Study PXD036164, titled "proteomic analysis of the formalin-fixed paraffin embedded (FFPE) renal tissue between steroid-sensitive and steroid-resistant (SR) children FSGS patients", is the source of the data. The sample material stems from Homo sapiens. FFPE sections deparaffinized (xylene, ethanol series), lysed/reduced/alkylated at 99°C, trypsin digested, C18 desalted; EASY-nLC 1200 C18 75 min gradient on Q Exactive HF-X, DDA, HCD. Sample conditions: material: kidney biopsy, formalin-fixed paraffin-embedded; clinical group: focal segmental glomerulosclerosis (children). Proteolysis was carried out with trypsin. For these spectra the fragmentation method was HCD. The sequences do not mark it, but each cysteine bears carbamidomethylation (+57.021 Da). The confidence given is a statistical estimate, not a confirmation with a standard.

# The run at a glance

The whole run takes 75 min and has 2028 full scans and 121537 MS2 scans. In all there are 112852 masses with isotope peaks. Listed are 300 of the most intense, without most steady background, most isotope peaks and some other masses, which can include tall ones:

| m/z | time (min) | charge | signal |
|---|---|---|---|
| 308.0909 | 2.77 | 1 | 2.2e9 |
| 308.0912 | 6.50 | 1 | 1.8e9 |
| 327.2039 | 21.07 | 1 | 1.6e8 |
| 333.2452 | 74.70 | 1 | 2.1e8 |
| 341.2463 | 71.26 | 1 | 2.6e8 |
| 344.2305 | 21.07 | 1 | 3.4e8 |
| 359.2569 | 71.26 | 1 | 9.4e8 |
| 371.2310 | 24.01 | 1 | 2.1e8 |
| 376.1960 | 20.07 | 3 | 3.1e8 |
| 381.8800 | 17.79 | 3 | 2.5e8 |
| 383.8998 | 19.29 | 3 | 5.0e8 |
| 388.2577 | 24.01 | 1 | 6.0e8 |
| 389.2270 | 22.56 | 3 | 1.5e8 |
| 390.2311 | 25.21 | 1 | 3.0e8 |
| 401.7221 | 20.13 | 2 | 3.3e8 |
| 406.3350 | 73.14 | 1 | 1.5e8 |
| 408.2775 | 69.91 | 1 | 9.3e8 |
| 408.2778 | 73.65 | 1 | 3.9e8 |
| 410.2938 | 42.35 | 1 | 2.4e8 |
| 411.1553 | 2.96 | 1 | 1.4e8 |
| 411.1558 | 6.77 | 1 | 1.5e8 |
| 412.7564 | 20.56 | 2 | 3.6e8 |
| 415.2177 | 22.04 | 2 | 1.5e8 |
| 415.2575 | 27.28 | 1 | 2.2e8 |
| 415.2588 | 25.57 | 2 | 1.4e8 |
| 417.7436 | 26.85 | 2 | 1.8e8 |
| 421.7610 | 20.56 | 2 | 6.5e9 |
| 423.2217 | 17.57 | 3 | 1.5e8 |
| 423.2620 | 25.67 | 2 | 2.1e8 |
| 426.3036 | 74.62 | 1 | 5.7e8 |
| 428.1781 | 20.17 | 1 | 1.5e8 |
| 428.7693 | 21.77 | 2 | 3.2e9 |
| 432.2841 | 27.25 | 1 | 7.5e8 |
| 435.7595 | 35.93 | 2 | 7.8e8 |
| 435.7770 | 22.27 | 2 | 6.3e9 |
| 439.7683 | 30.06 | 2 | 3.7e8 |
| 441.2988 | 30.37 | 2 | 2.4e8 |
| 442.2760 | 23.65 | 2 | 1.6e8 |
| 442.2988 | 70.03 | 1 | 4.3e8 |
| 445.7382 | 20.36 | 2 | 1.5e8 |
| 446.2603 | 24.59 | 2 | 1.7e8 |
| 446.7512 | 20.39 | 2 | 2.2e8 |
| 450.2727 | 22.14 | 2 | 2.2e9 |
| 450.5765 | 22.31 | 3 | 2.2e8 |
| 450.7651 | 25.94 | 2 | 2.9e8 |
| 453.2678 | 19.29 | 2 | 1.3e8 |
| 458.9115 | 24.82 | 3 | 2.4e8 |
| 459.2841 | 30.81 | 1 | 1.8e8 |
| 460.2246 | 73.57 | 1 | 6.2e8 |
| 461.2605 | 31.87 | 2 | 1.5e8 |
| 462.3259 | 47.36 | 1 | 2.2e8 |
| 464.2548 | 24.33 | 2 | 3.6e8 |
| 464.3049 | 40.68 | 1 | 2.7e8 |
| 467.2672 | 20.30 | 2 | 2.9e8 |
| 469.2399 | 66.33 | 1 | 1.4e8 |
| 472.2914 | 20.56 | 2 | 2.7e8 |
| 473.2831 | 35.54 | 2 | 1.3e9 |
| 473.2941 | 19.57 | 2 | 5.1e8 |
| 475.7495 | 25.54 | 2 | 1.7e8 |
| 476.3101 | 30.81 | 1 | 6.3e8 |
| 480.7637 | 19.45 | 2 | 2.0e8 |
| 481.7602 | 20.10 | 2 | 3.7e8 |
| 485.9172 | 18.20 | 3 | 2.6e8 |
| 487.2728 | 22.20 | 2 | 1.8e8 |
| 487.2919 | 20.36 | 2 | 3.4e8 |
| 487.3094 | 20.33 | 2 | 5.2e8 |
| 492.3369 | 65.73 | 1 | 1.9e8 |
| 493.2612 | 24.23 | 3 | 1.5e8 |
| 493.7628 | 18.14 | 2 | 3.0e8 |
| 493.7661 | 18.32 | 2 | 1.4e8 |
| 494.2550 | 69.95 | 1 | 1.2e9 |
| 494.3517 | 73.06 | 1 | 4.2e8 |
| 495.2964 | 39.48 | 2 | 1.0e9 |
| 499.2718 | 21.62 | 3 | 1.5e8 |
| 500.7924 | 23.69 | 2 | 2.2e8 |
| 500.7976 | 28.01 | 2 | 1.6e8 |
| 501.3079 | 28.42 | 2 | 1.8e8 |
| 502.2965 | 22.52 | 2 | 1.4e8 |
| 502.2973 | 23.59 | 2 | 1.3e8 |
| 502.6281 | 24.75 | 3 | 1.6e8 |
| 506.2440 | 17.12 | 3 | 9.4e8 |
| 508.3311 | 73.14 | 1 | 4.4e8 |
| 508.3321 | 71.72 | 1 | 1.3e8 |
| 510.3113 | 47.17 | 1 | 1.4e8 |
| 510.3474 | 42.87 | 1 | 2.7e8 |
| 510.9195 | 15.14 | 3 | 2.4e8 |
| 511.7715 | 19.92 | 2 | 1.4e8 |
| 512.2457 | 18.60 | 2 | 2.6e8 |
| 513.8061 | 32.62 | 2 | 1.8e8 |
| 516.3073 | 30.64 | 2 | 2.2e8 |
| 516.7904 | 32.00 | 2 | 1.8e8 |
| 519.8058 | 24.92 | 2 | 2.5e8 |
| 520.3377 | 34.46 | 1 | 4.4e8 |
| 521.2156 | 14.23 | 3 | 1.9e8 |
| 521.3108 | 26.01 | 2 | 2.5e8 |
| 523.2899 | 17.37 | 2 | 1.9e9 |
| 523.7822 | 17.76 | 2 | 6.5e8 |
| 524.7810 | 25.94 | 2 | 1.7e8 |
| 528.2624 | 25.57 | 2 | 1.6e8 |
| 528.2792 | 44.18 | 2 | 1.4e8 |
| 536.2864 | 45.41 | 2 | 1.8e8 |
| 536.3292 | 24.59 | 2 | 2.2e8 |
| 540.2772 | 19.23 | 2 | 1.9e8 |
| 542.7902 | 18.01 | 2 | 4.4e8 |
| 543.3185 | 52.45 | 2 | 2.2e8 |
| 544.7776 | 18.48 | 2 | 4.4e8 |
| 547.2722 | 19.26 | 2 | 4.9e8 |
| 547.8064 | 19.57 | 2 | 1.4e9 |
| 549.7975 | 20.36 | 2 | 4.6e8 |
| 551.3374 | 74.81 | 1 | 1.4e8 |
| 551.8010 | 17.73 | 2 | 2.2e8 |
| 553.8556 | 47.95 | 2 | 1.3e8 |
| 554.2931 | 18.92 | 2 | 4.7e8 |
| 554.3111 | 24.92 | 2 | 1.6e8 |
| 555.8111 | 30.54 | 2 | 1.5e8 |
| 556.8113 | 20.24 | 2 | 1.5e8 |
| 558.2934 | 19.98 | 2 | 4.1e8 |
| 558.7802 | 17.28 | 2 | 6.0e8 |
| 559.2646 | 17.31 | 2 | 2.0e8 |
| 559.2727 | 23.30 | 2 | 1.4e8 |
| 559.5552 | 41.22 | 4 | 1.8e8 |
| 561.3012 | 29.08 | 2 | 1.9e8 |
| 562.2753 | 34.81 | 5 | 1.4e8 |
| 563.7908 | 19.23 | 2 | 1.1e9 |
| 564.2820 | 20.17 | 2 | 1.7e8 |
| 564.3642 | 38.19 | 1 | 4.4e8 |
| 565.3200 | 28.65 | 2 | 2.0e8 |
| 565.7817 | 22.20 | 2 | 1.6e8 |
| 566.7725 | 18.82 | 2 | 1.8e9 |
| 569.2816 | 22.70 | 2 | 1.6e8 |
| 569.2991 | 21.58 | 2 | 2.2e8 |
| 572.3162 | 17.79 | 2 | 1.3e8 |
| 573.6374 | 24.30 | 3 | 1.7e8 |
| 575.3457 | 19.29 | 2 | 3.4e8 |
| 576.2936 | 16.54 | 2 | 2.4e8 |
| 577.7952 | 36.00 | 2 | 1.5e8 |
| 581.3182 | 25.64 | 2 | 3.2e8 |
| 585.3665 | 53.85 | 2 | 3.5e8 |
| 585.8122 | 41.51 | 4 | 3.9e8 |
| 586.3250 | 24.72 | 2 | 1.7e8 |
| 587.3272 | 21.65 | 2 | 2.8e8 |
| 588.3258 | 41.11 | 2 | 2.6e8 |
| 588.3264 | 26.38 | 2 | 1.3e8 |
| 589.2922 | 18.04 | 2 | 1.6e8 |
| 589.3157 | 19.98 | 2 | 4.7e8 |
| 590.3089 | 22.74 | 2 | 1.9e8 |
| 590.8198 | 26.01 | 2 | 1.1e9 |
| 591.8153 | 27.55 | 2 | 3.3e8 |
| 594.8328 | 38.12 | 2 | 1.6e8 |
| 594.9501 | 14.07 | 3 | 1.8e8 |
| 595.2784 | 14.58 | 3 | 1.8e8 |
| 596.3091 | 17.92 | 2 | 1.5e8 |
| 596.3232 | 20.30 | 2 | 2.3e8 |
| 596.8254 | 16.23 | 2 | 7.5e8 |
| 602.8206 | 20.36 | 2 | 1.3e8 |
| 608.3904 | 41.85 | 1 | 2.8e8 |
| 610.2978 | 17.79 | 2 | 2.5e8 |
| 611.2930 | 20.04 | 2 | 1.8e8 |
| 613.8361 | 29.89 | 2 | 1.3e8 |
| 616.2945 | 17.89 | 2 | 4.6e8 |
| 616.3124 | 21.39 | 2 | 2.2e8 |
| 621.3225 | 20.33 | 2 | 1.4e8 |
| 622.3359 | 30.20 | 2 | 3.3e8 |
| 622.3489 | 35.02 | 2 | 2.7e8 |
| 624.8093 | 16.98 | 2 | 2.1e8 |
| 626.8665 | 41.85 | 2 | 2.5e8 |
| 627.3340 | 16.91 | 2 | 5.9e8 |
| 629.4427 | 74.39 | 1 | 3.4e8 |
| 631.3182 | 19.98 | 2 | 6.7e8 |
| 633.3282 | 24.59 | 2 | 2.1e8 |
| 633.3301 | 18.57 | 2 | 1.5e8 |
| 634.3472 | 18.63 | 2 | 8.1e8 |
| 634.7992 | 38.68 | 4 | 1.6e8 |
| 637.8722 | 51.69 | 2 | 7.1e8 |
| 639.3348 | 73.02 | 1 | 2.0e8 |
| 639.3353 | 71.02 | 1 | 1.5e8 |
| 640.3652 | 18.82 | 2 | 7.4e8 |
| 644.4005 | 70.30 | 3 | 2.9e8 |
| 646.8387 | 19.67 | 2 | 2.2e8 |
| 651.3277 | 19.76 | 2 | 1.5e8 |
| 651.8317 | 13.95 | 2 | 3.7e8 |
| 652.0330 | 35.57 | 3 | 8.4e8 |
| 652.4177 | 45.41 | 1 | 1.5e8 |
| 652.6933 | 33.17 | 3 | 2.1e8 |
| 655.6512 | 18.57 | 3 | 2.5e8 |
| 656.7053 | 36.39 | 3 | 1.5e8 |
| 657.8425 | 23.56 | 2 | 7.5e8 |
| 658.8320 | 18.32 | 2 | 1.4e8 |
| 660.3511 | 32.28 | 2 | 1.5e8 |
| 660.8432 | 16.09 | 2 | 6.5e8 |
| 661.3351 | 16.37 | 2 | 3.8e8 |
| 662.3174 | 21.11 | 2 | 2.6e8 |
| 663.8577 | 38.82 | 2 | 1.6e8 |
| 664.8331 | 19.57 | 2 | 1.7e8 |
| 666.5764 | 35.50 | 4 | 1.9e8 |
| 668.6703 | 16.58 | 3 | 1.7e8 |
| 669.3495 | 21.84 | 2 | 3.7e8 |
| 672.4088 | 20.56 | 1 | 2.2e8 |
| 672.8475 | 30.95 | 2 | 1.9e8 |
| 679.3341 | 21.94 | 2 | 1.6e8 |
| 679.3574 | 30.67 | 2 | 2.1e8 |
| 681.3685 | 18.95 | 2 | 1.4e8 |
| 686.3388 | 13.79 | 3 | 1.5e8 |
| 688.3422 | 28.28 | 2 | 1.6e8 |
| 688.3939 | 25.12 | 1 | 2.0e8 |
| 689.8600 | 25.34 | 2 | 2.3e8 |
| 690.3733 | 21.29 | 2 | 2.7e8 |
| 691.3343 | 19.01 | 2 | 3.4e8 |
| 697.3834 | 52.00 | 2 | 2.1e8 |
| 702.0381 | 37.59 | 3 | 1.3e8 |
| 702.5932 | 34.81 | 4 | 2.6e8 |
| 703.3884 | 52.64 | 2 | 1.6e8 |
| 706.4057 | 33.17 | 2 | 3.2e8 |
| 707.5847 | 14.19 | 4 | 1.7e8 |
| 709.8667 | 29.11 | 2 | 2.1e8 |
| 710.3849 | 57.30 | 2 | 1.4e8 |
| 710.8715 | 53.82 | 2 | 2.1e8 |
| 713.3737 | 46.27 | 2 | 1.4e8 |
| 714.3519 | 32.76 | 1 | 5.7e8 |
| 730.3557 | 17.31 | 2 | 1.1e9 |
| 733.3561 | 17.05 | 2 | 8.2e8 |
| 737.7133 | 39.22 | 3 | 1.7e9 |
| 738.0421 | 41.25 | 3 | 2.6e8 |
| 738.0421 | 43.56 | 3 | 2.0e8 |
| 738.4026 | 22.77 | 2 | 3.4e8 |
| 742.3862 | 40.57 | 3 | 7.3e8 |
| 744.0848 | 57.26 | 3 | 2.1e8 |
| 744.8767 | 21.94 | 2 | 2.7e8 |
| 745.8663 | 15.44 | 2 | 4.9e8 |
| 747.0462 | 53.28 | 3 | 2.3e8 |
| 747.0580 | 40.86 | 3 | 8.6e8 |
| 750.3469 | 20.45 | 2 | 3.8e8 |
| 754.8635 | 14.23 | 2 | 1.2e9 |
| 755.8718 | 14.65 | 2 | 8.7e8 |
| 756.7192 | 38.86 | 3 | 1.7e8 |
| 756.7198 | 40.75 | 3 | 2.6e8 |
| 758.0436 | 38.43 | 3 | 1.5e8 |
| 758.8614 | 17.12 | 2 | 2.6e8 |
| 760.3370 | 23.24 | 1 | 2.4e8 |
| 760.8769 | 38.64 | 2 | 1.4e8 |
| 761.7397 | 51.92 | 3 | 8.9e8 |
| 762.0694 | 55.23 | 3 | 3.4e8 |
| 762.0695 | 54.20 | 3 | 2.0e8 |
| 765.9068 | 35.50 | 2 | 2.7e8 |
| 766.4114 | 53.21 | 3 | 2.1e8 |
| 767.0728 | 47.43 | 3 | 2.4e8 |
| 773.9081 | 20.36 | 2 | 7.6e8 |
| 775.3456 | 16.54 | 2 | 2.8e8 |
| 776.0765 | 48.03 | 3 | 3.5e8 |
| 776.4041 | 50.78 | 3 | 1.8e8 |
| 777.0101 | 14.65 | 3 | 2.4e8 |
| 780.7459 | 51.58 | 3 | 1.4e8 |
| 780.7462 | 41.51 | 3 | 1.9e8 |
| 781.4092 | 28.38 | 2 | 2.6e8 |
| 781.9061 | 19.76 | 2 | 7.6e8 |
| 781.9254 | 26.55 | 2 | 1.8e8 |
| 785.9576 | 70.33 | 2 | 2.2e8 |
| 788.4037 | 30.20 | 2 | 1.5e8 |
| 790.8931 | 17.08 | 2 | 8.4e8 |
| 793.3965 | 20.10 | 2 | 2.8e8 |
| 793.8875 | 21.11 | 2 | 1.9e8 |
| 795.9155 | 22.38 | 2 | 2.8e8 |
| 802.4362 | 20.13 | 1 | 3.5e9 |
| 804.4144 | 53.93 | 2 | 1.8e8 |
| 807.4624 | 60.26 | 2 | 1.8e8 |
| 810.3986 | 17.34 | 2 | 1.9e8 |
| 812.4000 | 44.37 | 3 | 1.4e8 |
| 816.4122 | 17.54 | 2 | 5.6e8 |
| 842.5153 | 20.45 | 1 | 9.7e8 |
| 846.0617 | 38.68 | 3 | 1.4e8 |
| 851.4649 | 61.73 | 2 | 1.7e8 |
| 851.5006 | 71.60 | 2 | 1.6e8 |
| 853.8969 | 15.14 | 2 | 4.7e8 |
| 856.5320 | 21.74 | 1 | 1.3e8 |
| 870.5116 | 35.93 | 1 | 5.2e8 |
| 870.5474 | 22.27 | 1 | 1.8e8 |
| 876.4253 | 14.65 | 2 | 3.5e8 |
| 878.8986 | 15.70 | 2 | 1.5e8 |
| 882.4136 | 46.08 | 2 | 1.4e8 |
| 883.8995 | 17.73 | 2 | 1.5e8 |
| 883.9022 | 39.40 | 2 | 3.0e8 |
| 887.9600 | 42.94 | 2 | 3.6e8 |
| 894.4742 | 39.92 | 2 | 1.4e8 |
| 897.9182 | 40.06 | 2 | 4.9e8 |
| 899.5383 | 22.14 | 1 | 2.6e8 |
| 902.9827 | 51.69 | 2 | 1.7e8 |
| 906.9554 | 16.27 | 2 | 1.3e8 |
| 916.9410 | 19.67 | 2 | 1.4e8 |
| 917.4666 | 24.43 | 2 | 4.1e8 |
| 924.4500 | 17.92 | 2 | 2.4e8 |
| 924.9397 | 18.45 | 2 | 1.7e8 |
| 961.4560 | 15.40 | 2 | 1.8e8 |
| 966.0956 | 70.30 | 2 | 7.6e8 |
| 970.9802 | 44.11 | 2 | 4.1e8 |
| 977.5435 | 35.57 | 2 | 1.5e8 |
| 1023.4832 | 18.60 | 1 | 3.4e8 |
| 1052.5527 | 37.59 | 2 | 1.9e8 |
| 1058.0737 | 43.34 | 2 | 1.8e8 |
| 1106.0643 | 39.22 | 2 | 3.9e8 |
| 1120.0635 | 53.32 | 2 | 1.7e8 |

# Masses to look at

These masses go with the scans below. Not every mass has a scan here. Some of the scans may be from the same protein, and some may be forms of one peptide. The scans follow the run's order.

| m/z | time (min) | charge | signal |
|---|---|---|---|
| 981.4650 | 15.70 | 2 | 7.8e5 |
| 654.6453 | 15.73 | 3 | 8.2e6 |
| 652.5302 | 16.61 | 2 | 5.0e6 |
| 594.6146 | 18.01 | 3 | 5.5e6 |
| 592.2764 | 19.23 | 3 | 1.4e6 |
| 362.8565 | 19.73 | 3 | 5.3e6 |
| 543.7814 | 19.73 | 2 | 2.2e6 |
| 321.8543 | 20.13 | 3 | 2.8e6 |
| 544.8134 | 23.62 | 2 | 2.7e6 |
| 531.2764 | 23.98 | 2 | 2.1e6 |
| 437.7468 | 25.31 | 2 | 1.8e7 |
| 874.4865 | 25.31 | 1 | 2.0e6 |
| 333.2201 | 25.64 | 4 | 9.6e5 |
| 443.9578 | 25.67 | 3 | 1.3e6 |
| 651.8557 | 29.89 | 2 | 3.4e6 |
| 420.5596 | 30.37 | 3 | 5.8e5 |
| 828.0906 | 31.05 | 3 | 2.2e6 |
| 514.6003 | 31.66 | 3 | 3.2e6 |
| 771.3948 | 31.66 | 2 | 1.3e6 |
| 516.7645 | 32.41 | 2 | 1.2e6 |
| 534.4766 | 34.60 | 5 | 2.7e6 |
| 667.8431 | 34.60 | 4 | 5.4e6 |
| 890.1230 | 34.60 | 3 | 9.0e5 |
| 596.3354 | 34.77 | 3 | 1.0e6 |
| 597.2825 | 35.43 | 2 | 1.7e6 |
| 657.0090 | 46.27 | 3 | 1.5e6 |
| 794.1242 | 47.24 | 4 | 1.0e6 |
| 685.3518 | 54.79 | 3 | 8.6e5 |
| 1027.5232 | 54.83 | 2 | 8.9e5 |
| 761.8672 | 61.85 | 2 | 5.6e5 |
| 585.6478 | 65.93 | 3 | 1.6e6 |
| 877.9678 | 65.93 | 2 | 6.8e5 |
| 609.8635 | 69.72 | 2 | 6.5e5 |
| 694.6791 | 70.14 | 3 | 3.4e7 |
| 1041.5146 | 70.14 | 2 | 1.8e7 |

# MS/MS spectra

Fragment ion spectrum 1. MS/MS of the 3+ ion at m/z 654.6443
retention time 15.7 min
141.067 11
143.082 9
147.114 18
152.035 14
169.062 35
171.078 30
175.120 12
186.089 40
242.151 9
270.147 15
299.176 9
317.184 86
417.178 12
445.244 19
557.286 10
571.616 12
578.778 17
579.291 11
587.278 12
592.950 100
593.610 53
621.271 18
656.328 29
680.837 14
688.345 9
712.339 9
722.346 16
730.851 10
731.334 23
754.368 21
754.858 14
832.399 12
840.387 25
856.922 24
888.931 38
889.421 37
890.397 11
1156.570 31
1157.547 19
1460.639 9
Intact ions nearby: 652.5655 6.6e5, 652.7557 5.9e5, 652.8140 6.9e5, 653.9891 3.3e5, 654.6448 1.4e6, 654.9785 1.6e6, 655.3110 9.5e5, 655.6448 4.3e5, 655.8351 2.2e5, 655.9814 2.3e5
Proposed peptide: GQP[Oxidation]GVM[Oxidation]GFP[Oxidation]GP[Oxidation]KGANGEP[Oxidation]GK (40%)
Protein: Collagen alpha-1(II) chain (COL2A1, P02458), if the peptide is right
Assigned peaks: {"147.11": "y1", "169.06": "b2-NH3", "186.09": "b2", "270.15": "int. P[Oxidation]GV", "299.18": "y3-H2O", "317.18": "y3", "578.78": "y12²⁺", "592.95": "y18³⁺", "621.27": "int. P[Oxidation]GVM[Oxidation]GF", "680.84": "y14²⁺", "688.35": "y7", "754.37": "y15²⁺", "832.40": "y17²⁺", "856.92": "y18-CH4SO²⁺", "888.93": "y18²⁺", "1156.57": "y12"}

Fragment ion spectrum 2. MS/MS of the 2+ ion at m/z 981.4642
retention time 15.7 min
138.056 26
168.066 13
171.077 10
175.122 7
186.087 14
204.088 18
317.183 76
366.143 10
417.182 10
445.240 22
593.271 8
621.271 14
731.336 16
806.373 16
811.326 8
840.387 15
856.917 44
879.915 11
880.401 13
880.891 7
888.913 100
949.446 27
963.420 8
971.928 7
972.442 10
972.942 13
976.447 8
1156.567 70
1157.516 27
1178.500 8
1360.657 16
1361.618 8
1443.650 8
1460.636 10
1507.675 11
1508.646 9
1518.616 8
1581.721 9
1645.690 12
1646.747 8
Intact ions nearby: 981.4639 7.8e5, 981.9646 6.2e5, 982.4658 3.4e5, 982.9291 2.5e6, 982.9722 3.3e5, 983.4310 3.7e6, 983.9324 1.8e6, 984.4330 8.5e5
Proposed peptide: GQP[Oxidation]GVM[Oxidation]GFP[Oxidation]GP[Oxidation]KGANGEP[Oxidation]GK (35%)
Protein: Collagen alpha-1(II) chain (COL2A1, P02458), if the peptide is right
Assigned peaks: {"171.08": "int. P[Oxidation]G", "186.09": "b2", "317.18": "y3", "417.18": "int. P[Oxidation]GVM[Oxidation]", "621.27": "int. P[Oxidation]GVM[Oxidation]GF", "856.92": "y18-CH4SO²⁺", "879.92": "y18-H2O²⁺", "880.40": "y18-NH3²⁺", "888.91": "y18²⁺", "972.44": "prec-H2O²⁺", "972.94": "prec-NH3²⁺", "1156.57": "y12", "1360.66": "y14", "1507.68": "y15", "1581.72": "b17-CH4SO", "1646.75": "y17-NH3"}

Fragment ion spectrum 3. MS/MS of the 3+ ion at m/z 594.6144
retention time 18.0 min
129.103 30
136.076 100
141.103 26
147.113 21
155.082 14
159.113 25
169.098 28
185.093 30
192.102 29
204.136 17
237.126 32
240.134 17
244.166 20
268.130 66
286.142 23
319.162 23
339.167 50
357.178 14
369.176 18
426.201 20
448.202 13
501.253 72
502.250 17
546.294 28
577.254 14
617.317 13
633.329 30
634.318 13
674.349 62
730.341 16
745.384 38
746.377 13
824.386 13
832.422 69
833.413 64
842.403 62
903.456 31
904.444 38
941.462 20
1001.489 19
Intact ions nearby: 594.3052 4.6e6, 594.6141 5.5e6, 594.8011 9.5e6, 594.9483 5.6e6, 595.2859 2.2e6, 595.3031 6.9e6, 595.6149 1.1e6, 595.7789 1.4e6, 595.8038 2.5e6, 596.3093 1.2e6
Proposed peptide: YTEFYHVPTHSDASK (60%)
Protein: PDZ and LIM domain protein 5 (PDLIM5, Q96HC4), if the peptide is right
Assigned peaks: {"129.10": "y1-H2O", "136.08": "imm(Y)", "147.11": "y1", "237.13": "a2", "824.39": "y8-H2O", "842.40": "y8", "941.46": "y9"}

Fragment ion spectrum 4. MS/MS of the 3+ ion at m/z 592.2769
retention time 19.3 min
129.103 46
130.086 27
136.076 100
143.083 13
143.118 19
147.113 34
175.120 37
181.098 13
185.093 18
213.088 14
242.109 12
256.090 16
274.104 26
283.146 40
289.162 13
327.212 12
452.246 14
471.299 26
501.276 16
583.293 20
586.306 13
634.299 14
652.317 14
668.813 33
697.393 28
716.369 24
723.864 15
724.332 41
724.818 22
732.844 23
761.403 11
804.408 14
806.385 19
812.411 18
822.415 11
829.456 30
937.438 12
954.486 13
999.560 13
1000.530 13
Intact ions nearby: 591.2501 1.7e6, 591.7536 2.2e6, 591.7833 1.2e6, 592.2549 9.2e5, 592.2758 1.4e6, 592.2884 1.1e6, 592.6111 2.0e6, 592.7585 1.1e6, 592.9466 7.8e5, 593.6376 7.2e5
Proposed peptide: YFQFQEEGK[Methyl]EGENR (15%); else YFQFQEEGKEGE[Methyl]NR (5%); else YFQFQEE[Methyl]GKEGENR (5%); else YFQFQEEGKE[Methyl]GENR (5%)
Protein: Actin-related protein 2/3 complex subunit 2 (ARPC2, O15144), if the peptide is right
Assigned peaks, taking the likeliest candidate: {"136.08": "imm(Y)", "175.12": "y1", "283.15": "a2", "289.16": "y2", "668.81": "y11²⁺", "724.33": "y12-NH3²⁺", "732.84": "y12²⁺", "806.39": "y13²⁺"}

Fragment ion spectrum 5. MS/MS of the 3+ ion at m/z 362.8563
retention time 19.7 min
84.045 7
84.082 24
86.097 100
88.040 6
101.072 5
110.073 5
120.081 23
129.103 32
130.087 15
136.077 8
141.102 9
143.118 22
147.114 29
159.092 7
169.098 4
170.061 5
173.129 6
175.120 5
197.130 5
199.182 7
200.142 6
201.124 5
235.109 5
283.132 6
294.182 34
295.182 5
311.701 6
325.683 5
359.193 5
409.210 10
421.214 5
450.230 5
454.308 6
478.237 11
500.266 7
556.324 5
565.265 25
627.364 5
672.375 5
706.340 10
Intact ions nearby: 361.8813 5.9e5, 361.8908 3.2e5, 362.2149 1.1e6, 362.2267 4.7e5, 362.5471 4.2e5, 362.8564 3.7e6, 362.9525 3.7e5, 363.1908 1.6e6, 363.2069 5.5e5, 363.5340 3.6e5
Proposed peptide: SYKGELFDK (95%)
Protein: Myogenesis-regulating glycosidase (MYORG, Q6NSJ0)
Assigned peaks: {"84.05": "imm(E-H2O)", "84.08": "imm(K-NH3)", "86.10": "imm(L/I)", "88.04": "imm(D)", "120.08": "imm(F)", "129.10": "y1-H2O", "130.09": "y1-NH3", "136.08": "imm(Y)", "147.11": "y1", "409.21": "y3", "500.27": "y8²⁺", "565.27": "b5"}

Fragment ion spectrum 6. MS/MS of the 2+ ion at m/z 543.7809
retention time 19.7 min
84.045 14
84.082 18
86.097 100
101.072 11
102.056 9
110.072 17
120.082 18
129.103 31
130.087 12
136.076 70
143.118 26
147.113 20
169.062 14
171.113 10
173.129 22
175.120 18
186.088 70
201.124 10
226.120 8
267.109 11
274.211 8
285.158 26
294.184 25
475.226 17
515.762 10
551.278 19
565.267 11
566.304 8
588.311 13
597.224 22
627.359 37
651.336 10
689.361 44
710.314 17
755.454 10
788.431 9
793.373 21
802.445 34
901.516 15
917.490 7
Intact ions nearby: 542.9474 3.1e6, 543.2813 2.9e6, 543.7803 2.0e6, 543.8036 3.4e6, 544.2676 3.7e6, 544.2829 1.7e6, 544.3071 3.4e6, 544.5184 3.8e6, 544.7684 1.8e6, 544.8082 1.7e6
Proposed peptide: SYKGELFDK (85%); else SYKGELDFK (5%)
Protein: Myogenesis-regulating glycosidase (MYORG, Q6NSJ0)
Assigned peaks, taking the likeliest candidate: {"84.05": "imm(E-H2O)", "84.08": "imm(K-NH3)", "86.10": "imm(L/I)", "102.06": "imm(E)", "120.08": "imm(F)", "129.10": "y1-H2O", "130.09": "y1-NH3", "136.08": "imm(Y)", "147.11": "y1", "565.27": "b5", "651.34": "y5"}
Likely interfering peptide: HESENLYSIACDKPQQVR (4+, m/z 544.27): y1 175.12, b2 267.11, b5 597.22, y5 627.36, b6 710.31, y6 755.45

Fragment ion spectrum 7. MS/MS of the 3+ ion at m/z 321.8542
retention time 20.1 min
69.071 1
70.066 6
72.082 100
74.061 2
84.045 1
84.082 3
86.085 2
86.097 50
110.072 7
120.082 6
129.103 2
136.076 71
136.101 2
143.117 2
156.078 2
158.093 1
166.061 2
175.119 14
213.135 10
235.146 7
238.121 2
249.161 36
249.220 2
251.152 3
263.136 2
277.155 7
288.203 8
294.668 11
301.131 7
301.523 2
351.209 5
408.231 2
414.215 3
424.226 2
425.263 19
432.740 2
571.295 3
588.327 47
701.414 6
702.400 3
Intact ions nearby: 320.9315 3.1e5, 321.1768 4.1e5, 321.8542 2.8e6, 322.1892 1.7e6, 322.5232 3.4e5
Proposed peptide: VYIYHLR (99%)
Protein: Myoferlin (MYOF, Q9NZM1)
Assigned peaks: {"72.08": "imm(V)", "86.10": "imm(L/I)", "110.07": "imm(H)", "136.08": "imm(Y)", "158.09": "y1-NH3", "175.12": "y1", "213.14": "y3²⁺", "235.15": "a2", "249.16": "int. YI-CO", "251.15": "int. HL", "263.14": "b2", "277.16": "int. YI", "288.20": "y2", "294.67": "y4²⁺", "301.13": "int. YH", "351.21": "y5²⁺", "408.23": "y3-NH3", "414.22": "int. IYH", "424.23": "y6-NH3²⁺", "425.26": "y3", "432.74": "y6²⁺", "571.30": "y4-NH3", "588.33": "y4", "701.41": "y5"}

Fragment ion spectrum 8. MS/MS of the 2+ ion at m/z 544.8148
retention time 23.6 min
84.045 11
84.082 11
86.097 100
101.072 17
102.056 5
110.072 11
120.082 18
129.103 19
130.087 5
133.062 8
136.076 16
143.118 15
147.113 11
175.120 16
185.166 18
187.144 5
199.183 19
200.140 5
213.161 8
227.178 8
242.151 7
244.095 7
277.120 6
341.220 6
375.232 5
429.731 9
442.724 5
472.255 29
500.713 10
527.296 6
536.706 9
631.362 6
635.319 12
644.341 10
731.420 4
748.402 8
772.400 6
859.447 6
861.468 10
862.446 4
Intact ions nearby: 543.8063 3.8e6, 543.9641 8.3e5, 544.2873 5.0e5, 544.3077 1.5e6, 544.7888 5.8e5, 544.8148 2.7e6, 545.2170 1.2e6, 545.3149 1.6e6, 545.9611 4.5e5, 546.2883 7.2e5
Proposed peptide: VLQLYPNNK (90%)
Protein: Peptidyl-prolyl cis-trans isomerase FKBP4 (FKBP4, Q02790)
Assigned peaks: {"84.05": "imm(Q-NH3)", "84.08": "imm(K-NH3)", "86.10": "imm(L/I)", "101.07": "imm(Q)", "129.10": "y1-H2O", "130.09": "y1-NH3", "136.08": "imm(Y)", "147.11": "y1", "185.17": "a2", "213.16": "b2", "242.15": "int. LQ", "341.22": "b3", "472.26": "y4", "635.32": "y5", "748.40": "y6"}

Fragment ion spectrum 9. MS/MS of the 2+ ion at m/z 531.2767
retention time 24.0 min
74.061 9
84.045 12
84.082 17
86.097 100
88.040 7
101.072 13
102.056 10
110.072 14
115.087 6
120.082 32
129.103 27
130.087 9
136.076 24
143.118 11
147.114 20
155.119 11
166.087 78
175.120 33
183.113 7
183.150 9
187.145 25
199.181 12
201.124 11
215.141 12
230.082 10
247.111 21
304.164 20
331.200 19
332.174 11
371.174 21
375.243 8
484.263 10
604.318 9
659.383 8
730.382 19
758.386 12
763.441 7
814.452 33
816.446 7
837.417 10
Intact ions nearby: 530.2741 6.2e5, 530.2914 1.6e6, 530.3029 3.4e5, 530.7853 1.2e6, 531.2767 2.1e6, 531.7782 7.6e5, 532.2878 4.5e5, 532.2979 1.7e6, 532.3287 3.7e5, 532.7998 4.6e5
Proposed peptide: no confident match

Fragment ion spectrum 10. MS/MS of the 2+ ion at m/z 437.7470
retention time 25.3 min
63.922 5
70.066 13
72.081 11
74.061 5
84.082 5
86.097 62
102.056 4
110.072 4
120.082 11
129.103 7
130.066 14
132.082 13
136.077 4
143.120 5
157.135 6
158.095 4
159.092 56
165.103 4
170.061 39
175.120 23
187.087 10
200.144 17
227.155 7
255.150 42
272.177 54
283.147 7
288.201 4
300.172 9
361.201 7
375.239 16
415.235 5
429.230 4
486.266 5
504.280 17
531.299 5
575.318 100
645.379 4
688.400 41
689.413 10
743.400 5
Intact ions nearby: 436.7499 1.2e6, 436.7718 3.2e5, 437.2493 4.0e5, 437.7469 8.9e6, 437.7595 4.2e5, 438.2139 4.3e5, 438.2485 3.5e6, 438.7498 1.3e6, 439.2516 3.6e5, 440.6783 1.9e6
Proposed peptide: WLAESIR (98%)
Protein: Thiosulfate sulfurtransferase (TST, Q16762) (or a close relative)
Assigned peaks: {"86.10": "imm(L/I)", "102.06": "imm(E)", "158.10": "y1-NH3", "159.09": "imm(W)", "175.12": "y1", "272.18": "a2", "288.20": "y2", "300.17": "b2", "375.24": "y3", "429.23": "prec-NH3²⁺", "486.27": "y4-H2O", "504.28": "y4", "575.32": "y5", "688.40": "y6"}

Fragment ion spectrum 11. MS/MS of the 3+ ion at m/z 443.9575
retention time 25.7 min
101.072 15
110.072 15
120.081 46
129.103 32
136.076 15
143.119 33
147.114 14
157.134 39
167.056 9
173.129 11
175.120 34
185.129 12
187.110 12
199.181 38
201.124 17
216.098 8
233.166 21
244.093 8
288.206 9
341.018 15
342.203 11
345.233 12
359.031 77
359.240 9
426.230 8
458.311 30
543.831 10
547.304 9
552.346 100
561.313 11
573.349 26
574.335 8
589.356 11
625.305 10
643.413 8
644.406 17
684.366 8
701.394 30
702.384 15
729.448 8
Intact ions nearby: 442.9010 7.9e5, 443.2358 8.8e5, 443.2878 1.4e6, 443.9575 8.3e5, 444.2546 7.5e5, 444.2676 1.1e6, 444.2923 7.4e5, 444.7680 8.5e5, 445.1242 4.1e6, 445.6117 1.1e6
Proposed peptide: IIPRHLQLAIR (90%)
Protein: Histone H2A type 1-C (H2AC6, Q93077) (or a close relative)
Assigned peaks: {"101.07": "imm(Q)", "110.07": "imm(H)", "175.12": "y1", "199.18": "a2", "288.21": "y2", "359.24": "y3", "543.83": "y9-NH3²⁺", "552.35": "y9²⁺"}

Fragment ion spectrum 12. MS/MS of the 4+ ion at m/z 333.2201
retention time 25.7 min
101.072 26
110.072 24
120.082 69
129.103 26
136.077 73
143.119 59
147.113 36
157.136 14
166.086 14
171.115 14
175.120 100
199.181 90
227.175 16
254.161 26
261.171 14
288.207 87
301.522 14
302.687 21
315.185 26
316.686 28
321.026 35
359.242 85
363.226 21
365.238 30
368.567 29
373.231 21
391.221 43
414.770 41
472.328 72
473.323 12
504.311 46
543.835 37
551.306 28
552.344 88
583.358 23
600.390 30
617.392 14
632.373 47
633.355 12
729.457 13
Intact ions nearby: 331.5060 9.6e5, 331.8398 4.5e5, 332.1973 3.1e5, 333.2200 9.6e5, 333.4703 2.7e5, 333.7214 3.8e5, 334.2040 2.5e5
Same neutral mass as scan 11, in a different charge state and at about the same time. Shared peaks include that scan's y1, y2, y3 and y9²⁺.
Proposed peptide: IIPRHLQLAIR (99%)
Protein: Histone H2A type 1-C (H2AC6, Q93077) (or a close relative)
Assigned peaks: {"101.07": "imm(Q)", "110.07": "imm(H)", "175.12": "y1", "199.18": "a2", "227.18": "b2", "254.16": "int. PR", "288.21": "y2", "359.24": "y3", "368.57": "y9³⁺", "391.22": "int. PRH", "472.33": "y4", "504.31": "int. IPRH", "543.84": "y9-NH3²⁺", "552.34": "y9²⁺", "583.36": "y5-NH3", "600.39": "y5", "617.39": "b5"}

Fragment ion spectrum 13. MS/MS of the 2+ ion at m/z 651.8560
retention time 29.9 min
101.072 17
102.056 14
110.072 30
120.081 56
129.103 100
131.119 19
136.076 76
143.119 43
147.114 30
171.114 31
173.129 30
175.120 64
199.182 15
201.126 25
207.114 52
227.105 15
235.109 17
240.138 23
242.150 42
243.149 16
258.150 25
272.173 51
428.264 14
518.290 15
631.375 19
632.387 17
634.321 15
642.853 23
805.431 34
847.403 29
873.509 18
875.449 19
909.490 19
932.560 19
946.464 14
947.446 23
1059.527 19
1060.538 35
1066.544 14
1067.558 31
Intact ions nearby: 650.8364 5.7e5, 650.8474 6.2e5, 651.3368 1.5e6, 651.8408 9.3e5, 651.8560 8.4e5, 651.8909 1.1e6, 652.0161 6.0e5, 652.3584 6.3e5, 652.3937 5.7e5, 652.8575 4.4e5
Proposed peptide: none found

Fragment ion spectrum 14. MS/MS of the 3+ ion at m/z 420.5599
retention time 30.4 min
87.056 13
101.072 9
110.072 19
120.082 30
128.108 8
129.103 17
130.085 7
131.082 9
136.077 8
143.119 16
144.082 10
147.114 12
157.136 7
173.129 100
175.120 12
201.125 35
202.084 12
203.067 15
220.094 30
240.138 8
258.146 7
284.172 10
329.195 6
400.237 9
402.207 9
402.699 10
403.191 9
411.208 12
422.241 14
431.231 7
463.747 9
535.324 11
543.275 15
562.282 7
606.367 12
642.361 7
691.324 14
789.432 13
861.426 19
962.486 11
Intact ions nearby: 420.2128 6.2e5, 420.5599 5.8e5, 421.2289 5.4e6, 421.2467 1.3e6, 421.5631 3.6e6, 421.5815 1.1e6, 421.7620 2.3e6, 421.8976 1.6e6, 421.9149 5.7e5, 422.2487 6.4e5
Proposed peptide: LGYHFELAGPR (99%)
Protein: Leiomodin-1 (LMOD1, P29536)
Assigned peaks: {"110.07": "imm(H)", "120.08": "imm(F)", "136.08": "imm(Y)", "143.12": "a2", "175.12": "y1", "329.20": "y3", "400.24": "y4", "463.75": "y8²⁺", "543.28": "b10²⁺", "642.36": "y6", "789.43": "y7"}

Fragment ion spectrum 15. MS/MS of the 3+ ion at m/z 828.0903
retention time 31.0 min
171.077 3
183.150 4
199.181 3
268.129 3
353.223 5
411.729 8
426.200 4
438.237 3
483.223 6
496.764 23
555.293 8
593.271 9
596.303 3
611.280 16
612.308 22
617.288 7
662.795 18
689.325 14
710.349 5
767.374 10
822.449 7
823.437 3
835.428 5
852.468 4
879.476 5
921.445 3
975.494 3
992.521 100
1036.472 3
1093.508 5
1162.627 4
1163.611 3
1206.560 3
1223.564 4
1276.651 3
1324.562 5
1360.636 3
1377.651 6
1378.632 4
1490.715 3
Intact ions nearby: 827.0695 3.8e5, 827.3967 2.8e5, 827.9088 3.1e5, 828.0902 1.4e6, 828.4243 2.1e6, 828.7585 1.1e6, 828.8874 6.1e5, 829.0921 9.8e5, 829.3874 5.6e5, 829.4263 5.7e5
Proposed peptide: none found

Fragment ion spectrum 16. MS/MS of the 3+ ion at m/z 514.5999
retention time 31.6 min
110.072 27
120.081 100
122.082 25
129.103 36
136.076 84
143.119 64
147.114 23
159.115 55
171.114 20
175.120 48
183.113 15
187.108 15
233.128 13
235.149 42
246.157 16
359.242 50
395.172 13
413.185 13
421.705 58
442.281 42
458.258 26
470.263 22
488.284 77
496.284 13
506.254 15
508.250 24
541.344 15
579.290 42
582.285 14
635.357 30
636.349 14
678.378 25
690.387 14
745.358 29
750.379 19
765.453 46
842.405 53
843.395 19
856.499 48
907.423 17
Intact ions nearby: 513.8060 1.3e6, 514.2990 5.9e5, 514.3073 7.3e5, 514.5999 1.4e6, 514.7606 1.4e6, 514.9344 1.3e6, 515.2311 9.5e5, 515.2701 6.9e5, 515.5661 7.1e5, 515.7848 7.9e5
Proposed peptide: GEAHLAVNDFELAR (99%)
Protein: Peptidyl-prolyl cis-trans isomerase FKBP4 (FKBP4, Q02790)
Assigned peaks: {"110.07": "imm(H)", "120.08": "imm(F)", "175.12": "y1", "246.16": "y2", "359.24": "y3", "395.17": "b4", "470.26": "y4-H2O", "488.28": "y4", "508.25": "b5", "579.29": "b6", "635.36": "y5", "750.38": "y6", "907.42": "b9"}

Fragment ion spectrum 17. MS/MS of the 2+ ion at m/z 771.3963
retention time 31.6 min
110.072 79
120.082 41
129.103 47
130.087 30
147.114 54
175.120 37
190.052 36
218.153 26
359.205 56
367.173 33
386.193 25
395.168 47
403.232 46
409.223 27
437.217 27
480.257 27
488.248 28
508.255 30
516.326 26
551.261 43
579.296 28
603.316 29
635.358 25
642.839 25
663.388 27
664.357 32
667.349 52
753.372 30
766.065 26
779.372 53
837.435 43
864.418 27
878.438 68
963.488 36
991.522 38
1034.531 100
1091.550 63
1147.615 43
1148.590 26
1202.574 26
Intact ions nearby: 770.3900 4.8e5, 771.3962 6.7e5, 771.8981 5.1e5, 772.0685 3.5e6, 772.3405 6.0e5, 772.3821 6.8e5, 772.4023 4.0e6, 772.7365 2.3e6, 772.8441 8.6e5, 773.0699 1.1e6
The same neutral mass as scan 16, at another charge and at about the same time. Shared peaks include that scan's b4, b5, b6, y1 and y5.
Proposed peptide: GEAHLAVNDFELAR (99%)
Protein: Peptidyl-prolyl cis-trans isomerase FKBP4 (FKBP4, Q02790)
Assigned peaks: {"110.07": "imm(H)", "120.08": "imm(F)", "175.12": "y1", "367.17": "a4", "395.17": "b4", "480.26": "a5", "508.26": "b5", "579.30": "b6", "635.36": "y5", "642.84": "y11²⁺", "864.42": "y7", "963.49": "y8", "1034.53": "y9", "1147.62": "y10"}

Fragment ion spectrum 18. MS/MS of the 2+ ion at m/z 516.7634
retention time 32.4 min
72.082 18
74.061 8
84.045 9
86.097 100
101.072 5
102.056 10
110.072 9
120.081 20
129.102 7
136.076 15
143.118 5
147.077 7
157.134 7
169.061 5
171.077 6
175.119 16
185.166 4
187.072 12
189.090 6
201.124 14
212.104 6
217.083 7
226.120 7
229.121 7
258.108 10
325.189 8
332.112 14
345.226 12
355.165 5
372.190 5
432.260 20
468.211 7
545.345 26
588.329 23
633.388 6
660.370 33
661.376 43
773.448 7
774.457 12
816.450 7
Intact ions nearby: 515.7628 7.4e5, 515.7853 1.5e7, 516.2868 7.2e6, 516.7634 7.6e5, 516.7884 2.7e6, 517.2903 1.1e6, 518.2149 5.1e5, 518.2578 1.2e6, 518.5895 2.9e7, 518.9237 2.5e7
Proposed peptide: TDDIGGLWR (98%)
Protein: Flavin-containing monooxygenase 5 (FMO5, P49326)
Assigned peaks: {"74.06": "a1", "86.10": "imm(L/I)", "175.12": "y1", "189.09": "a2", "217.08": "b2", "332.11": "b3", "588.33": "y5", "816.45": "y7"}
Likely interfering peptide: EGALDLSGLR (2+, m/z 515.79): b2 187.07, b3 258.11, y3 345.23, y4 432.26, y5 545.35, y6 660.37

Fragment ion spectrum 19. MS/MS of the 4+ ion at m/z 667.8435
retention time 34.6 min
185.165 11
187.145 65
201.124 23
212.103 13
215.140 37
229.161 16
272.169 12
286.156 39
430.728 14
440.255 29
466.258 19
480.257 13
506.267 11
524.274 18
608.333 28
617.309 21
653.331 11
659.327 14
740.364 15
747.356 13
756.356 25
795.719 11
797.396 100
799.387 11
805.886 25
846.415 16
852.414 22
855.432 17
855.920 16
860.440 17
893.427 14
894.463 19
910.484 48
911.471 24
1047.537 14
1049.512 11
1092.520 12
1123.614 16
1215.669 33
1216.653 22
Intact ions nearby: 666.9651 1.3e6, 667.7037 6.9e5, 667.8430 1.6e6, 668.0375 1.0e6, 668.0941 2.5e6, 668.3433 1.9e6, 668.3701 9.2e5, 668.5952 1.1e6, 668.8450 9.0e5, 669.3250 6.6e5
Proposed peptide: LGISNHTHVVVYDGEHLGSFYAPR (99%)
Protein: Thiosulfate sulfurtransferase (TST, Q16762)
Assigned peaks: {"201.12": "int. IS", "272.17": "y2", "430.73": "b8²⁺", "480.26": "b9²⁺", "506.27": "y4", "524.27": "y9²⁺", "617.31": "y11²⁺", "653.33": "y5", "740.36": "y6", "747.36": "y13-H2O²⁺", "756.36": "y13²⁺", "795.72": "y21³⁺", "797.40": "y7", "805.89": "y14²⁺", "846.42": "y15-H2O²⁺", "852.41": "y23³⁺", "855.43": "y15²⁺", "860.44": "b8", "910.48": "y8", "1047.54": "y9", "1092.52": "y19²⁺"}

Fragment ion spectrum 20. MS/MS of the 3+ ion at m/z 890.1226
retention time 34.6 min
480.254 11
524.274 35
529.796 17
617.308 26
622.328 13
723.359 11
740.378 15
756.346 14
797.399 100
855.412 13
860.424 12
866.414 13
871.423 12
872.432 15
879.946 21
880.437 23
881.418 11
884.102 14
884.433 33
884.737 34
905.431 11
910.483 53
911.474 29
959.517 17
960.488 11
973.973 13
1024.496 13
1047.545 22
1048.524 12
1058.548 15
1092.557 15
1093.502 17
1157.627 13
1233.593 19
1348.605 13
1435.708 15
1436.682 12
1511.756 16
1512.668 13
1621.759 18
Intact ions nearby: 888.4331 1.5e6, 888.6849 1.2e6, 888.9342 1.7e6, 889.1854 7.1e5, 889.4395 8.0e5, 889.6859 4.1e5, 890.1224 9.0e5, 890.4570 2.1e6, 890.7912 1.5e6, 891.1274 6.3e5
The same neutral mass as scan 19, at another charge and at about the same time. The peaks in common include scan 19's y6, y7, y8, y9, y9²⁺, y11²⁺, y13²⁺ and y15²⁺.
Proposed peptide: LGISNHTHVVVYDGEHLGSFYAPR (90%)
Protein: Thiosulfate sulfurtransferase (TST, Q16762)
Assigned peaks: {"480.25": "b9²⁺", "524.27": "y9²⁺", "529.80": "b10²⁺", "617.31": "y11²⁺", "622.33": "b6", "723.36": "y6-NH3", "740.38": "y6", "756.35": "y13²⁺", "797.40": "y7", "855.41": "y15²⁺", "860.42": "b8", "871.42": "b16-NH3²⁺", "879.95": "b16²⁺", "884.10": "prec-H2O³⁺", "884.43": "prec-NH3³⁺", "910.48": "y8", "959.52": "b9", "1047.55": "y9", "1157.63": "b11", "1233.59": "y11", "1348.61": "y12", "1435.71": "b13"}

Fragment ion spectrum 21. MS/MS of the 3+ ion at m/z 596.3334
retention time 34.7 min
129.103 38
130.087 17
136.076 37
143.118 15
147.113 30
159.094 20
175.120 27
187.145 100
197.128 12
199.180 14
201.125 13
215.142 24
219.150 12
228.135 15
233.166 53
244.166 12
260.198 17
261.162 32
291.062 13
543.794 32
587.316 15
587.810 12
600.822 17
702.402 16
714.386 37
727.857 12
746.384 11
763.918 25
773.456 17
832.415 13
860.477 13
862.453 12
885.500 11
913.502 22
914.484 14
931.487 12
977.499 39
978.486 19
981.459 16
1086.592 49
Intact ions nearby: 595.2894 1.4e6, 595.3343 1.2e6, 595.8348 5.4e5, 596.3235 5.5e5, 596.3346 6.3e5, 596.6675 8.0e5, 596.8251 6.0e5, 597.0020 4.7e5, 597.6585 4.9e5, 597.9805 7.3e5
Proposed peptide: IFVGGLNPEATEEK[Methyl]IR (25%); else IFVGGLNPEATE[Methyl]EKIR (5%); else IFVGGLNPEATEE[Methyl]KIR (5%)
Protein: Isoform 2 of Heterogeneous nuclear ribonucleoprotein A/B (HNRNPAB, Q99729-2) (or a close relative), if the peptide is right
Assigned peaks, taking the likeliest candidate: {"175.12": "y1", "228.14": "int. GGL", "233.17": "a2", "261.16": "b2", "543.79": "y9²⁺", "600.82": "y10²⁺", "714.39": "y13²⁺", "763.92": "y14²⁺", "860.48": "y7", "1086.59": "y9"}

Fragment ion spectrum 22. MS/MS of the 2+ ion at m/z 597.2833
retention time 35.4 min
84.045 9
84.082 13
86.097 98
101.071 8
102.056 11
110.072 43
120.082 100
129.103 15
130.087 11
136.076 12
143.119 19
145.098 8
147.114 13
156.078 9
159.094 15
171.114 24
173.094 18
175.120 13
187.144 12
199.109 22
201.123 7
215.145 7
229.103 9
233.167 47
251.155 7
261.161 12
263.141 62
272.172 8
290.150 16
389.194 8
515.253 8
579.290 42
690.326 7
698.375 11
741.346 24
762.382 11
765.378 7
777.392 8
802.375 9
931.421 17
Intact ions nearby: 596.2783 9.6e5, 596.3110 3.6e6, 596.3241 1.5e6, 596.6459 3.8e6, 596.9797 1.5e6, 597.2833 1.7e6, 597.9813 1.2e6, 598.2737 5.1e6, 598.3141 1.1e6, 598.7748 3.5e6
Proposed peptide: KAADETWEPF (55%)
Protein: Transthyretin (TTR, O46375, Bos taurus), a common contaminant, if the peptide is right
Assigned peaks: {"84.05": "imm(E-H2O)", "84.08": "imm(K-NH3)", "102.06": "imm(E)", "120.08": "imm(F)", "159.09": "imm(W)", "263.14": "y2", "515.25": "b5", "802.38": "b7", "931.42": "b8"}

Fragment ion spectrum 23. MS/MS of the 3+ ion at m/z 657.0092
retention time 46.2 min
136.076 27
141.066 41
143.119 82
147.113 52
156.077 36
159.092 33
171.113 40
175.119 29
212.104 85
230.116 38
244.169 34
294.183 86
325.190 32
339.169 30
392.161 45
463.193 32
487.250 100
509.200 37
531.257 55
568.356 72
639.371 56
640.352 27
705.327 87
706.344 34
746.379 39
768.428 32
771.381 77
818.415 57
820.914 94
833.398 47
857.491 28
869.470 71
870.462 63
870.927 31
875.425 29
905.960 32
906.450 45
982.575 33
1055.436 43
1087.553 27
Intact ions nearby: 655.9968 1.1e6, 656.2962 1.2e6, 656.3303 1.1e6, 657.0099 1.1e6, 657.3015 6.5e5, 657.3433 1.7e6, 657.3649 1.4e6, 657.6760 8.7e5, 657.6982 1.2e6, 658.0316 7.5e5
Proposed peptide: GTAVVNGEFK[Methyl]DLSLDDFK (25%); else GTAVVNGEFKD[Methyl]LSLDDFK (5%); else GTAVVNGE[Methyl]FKDLSLDDFK (5%)
Protein: Thioredoxin-dependent peroxide reductase, mitochondrial (PRDX3, P30048), if the peptide is right
Assigned peaks, taking the likeliest candidate: {"141.07": "b2-H2O", "147.11": "y1", "212.10": "b3-H2O", "230.12": "b3", "294.18": "y2", "706.34": "y6-H2O", "771.38": "y13²⁺", "820.91": "y14²⁺", "870.46": "y15²⁺", "875.43": "b9", "905.96": "y16²⁺"}

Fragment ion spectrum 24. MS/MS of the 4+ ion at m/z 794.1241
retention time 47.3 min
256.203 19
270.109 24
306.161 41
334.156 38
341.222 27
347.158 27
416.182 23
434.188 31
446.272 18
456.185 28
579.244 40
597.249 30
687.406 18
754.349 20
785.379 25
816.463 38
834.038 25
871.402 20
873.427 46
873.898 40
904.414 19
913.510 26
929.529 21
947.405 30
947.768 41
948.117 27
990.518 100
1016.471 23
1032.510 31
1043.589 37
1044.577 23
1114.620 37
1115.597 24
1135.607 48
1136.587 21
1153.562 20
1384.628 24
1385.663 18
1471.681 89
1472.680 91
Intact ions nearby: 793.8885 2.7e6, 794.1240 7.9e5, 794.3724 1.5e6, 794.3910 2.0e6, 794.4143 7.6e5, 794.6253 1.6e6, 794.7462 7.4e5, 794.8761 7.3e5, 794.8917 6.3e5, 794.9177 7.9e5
Proposed peptide: unknown

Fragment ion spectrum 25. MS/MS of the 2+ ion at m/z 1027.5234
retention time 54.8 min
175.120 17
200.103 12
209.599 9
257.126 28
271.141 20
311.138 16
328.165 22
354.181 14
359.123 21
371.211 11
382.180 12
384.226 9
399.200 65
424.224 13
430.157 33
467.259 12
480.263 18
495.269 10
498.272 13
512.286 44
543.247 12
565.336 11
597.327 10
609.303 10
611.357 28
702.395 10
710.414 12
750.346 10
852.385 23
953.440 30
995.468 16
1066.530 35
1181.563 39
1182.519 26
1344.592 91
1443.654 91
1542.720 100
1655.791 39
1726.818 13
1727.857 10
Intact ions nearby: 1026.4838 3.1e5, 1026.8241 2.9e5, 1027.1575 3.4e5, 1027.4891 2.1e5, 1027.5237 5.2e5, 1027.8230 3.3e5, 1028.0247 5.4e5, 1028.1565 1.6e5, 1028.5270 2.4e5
Proposed peptide: GAQAAIVVYDITNEESFAR (99%)
Protein: Ras-related protein Rab-5A (RAB5A, P20339)
Assigned peaks: {"175.12": "y1", "200.10": "int. AQ", "257.13": "b3", "271.14": "int. AQA", "311.14": "b4-NH3", "328.17": "b4", "382.18": "b5-NH3", "384.23": "int. QAAI", "399.20": "b5", "480.26": "y4", "495.27": "b6-NH3", "512.29": "b6", "609.30": "y5", "611.36": "b7", "710.41": "b8", "852.39": "y7", "953.44": "y8", "1066.53": "y9", "1181.56": "y10", "1344.59": "y11", "1443.65": "y12", "1542.72": "y13"}

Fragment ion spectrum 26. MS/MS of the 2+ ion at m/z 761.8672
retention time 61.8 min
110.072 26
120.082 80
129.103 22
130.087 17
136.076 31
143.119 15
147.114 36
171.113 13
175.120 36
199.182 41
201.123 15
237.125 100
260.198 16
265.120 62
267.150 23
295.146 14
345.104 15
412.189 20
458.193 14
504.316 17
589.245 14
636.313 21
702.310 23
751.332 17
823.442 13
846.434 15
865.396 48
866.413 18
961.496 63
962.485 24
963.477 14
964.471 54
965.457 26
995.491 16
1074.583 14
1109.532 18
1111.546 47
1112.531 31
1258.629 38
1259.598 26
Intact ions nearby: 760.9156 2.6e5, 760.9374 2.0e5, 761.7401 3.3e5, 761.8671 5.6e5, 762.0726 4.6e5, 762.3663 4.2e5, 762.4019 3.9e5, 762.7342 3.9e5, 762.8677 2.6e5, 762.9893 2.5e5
Proposed peptide: TYFFVNDQFWR (99%)
Protein: Neutrophil collagenase (MMP8, P22894)
Assigned peaks: {"120.08": "imm(F)", "136.08": "imm(Y)", "175.12": "y1", "237.13": "a2", "265.12": "b2", "267.15": "int. FF-CO", "295.15": "int. FF", "412.19": "b3", "865.40": "y6", "964.47": "y7", "1111.55": "y8"}

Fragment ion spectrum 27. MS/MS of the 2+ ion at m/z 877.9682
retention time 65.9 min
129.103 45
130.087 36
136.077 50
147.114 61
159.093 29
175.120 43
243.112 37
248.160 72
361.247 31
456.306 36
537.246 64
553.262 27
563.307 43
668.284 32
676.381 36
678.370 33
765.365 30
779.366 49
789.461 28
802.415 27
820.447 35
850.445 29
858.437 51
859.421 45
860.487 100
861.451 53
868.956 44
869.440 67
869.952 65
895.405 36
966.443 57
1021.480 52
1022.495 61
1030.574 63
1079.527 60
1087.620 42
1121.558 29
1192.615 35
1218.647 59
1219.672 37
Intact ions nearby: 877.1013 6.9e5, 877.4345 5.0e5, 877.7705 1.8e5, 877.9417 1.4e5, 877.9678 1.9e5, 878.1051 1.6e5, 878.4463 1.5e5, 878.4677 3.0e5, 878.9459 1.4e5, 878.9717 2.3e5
Proposed peptide: N[Deamidated]GGLGHMNIALLSDLTK (99%)
Protein: Thioredoxin-dependent peroxide reductase, mitochondrial (PRDX3, P30048)
Assigned peaks: {"129.10": "y1-H2O", "130.09": "y1-NH3", "147.11": "y1", "248.16": "y2", "361.25": "y3", "537.25": "b6", "563.31": "y5", "668.28": "b7", "676.38": "y6", "678.37": "y12²⁺", "789.46": "y7", "820.45": "y16²⁺", "868.96": "prec-H2O²⁺", "869.44": "prec-NH3²⁺", "895.41": "b9", "966.44": "b10", "1079.53": "b11", "1087.62": "y10", "1192.62": "b12"}

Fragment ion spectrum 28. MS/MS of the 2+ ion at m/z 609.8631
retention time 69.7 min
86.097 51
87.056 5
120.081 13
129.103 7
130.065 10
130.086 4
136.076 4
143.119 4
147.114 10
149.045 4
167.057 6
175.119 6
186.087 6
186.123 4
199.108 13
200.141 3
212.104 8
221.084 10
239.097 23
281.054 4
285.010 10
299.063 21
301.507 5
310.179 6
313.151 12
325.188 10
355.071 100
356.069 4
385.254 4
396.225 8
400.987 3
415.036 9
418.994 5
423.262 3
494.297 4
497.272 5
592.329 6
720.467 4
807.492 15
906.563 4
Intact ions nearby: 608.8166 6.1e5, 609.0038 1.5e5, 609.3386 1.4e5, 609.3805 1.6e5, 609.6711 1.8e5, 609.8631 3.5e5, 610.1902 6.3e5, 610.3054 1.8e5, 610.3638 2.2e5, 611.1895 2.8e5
Proposed peptide: [Formyl]-VANVSLLALYK (85%)
Protein: Small ribosomal subunit protein uS12 (RPS23, P62266)
Assigned peaks: {"86.10": "imm(L/I)", "87.06": "imm(N)", "129.10": "y1-H2O", "130.09": "y1-NH3", "136.08": "imm(Y)", "147.11": "y1", "199.11": "b2", "310.18": "y2", "313.15": "b3", "423.26": "y3", "494.30": "y4", "720.47": "y6", "807.49": "y7", "906.56": "y8"}

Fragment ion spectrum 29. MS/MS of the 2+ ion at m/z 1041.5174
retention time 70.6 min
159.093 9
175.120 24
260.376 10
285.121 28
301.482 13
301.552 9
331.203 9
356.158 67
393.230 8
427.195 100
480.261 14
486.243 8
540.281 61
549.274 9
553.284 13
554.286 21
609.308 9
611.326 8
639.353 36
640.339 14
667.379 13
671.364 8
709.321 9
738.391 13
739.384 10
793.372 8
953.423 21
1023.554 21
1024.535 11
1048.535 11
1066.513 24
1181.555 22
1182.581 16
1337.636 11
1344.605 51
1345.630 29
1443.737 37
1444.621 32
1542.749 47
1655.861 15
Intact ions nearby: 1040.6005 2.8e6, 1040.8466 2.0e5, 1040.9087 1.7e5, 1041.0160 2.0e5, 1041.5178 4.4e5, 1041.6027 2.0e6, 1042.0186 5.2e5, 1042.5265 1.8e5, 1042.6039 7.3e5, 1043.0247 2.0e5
Against scan 25, this peptide measures about 27.99 Da heavier. Shared peaks include that scan's y1, y4, y5, y8, y9, y10, y11 and y13. Moved by the same mass: scan 25's b3 to 285.12, b4 to 356.16, b5 to 427.20, b6 to 540.28, b7 to 639.35.
Proposed peptide: [Formyl]-GAQAAIVVYDITNEESFAR (90%)
Protein: Ras-related protein Rab-5A (RAB5A, P20339)
Assigned peaks: {"175.12": "y1", "285.12": "b3", "356.16": "b4", "393.23": "y3", "427.20": "b5", "480.26": "y4", "540.28": "b6", "609.31": "y5", "639.35": "b7", "953.42": "y8", "1066.51": "y9", "1181.56": "y10", "1344.61": "y11", "1542.75": "y13", "1655.86": "y14"}

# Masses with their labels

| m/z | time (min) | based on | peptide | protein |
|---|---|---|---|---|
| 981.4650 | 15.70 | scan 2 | GQP[Oxidation]GVM[Oxidation]GFP[Oxidation]GP[Oxidation]KGANGEP[Oxidation]GK (only a guess) | COL2A1, if the peptide is right |
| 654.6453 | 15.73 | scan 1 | GQP[Oxidation]GVM[Oxidation]GFP[Oxidation]GP[Oxidation]KGANGEP[Oxidation]GK (only a guess) | COL2A1, if the peptide is right |
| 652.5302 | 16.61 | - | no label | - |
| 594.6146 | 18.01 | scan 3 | YTEFYHVPTHSDASK (uncertain) | PDLIM5, if the peptide is right |
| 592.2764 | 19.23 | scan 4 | YFQFQEEGK[Methyl]EGENR (only a guess) | ARPC2, if the peptide is right |
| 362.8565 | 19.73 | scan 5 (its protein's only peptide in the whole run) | SYKGELFDK | MYORG (rests on one peptide) |
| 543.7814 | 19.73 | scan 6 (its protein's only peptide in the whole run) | SYKGELFDK | MYORG (rests on one peptide) |
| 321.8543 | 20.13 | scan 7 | VYIYHLR | MYOF |
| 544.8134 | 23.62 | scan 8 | VLQLYPNNK | FKBP4 |
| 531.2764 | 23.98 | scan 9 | no label | - |
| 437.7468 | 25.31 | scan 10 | WLAESIR | TST (or a close relative) |
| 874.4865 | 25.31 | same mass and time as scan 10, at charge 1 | WLAESIR | TST (or a close relative) |
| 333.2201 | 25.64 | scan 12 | IIPRHLQLAIR | H2AC6 (or a close relative) |
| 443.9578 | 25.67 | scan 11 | IIPRHLQLAIR | H2AC6 (or a close relative) |
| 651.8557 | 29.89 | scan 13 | no label | - |
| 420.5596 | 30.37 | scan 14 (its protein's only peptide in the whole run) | LGYHFELAGPR | LMOD1 (rests on one peptide) |
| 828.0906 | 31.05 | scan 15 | no label | - |
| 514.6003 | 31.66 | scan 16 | GEAHLAVNDFELAR | FKBP4 |
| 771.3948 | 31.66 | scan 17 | GEAHLAVNDFELAR | FKBP4 |
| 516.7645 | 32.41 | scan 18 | TDDIGGLWR | FMO5 |
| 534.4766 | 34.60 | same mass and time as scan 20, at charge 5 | LGISNHTHVVVYDGEHLGSFYAPR | TST |
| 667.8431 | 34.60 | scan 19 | LGISNHTHVVVYDGEHLGSFYAPR | TST |
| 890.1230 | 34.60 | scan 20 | LGISNHTHVVVYDGEHLGSFYAPR | TST |
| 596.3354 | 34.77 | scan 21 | IFVGGLNPEATEEK[Methyl]IR (only a guess) | HNRNPAB (or a close relative), if the peptide is right |
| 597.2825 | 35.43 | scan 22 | KAADETWEPF (uncertain) | TTR of Bos taurus, a contaminant, if the peptide is right |
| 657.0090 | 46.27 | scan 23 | GTAVVNGEFK[Methyl]DLSLDDFK (only a guess) | PRDX3, if the peptide is right |
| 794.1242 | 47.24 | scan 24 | no label | - |
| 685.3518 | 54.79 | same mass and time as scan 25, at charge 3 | GAQAAIVVYDITNEESFAR | RAB5A |
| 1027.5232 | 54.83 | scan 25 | GAQAAIVVYDITNEESFAR | RAB5A |
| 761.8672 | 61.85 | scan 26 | TYFFVNDQFWR | MMP8 |
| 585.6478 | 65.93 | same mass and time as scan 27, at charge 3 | N[Deamidated]GGLGHMNIALLSDLTK | PRDX3 |
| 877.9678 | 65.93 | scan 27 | N[Deamidated]GGLGHMNIALLSDLTK | PRDX3 |
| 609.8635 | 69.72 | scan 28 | [Formyl]-VANVSLLALYK | RPS23 |
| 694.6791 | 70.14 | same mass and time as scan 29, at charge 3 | [Formyl]-GAQAAIVVYDITNEESFAR | RAB5A |
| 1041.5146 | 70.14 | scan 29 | [Formyl]-GAQAAIVVYDITNEESFAR | RAB5A |

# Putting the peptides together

- Scans 8, 16 and 17: 2 peptides of Peptidyl-prolyl cis-trans isomerase FKBP4 (FKBP4, Q02790). These scans cover residues 360-373 and 379-387 of its 459 residues.
- Scans 10, 19 and 20: 2 peptides of Thiosulfate sulfurtransferase (TST, Q16762). These scans cover residues 15-21 and 88-111 of its 297 residues. 1 of the peptides could also come from a close relative.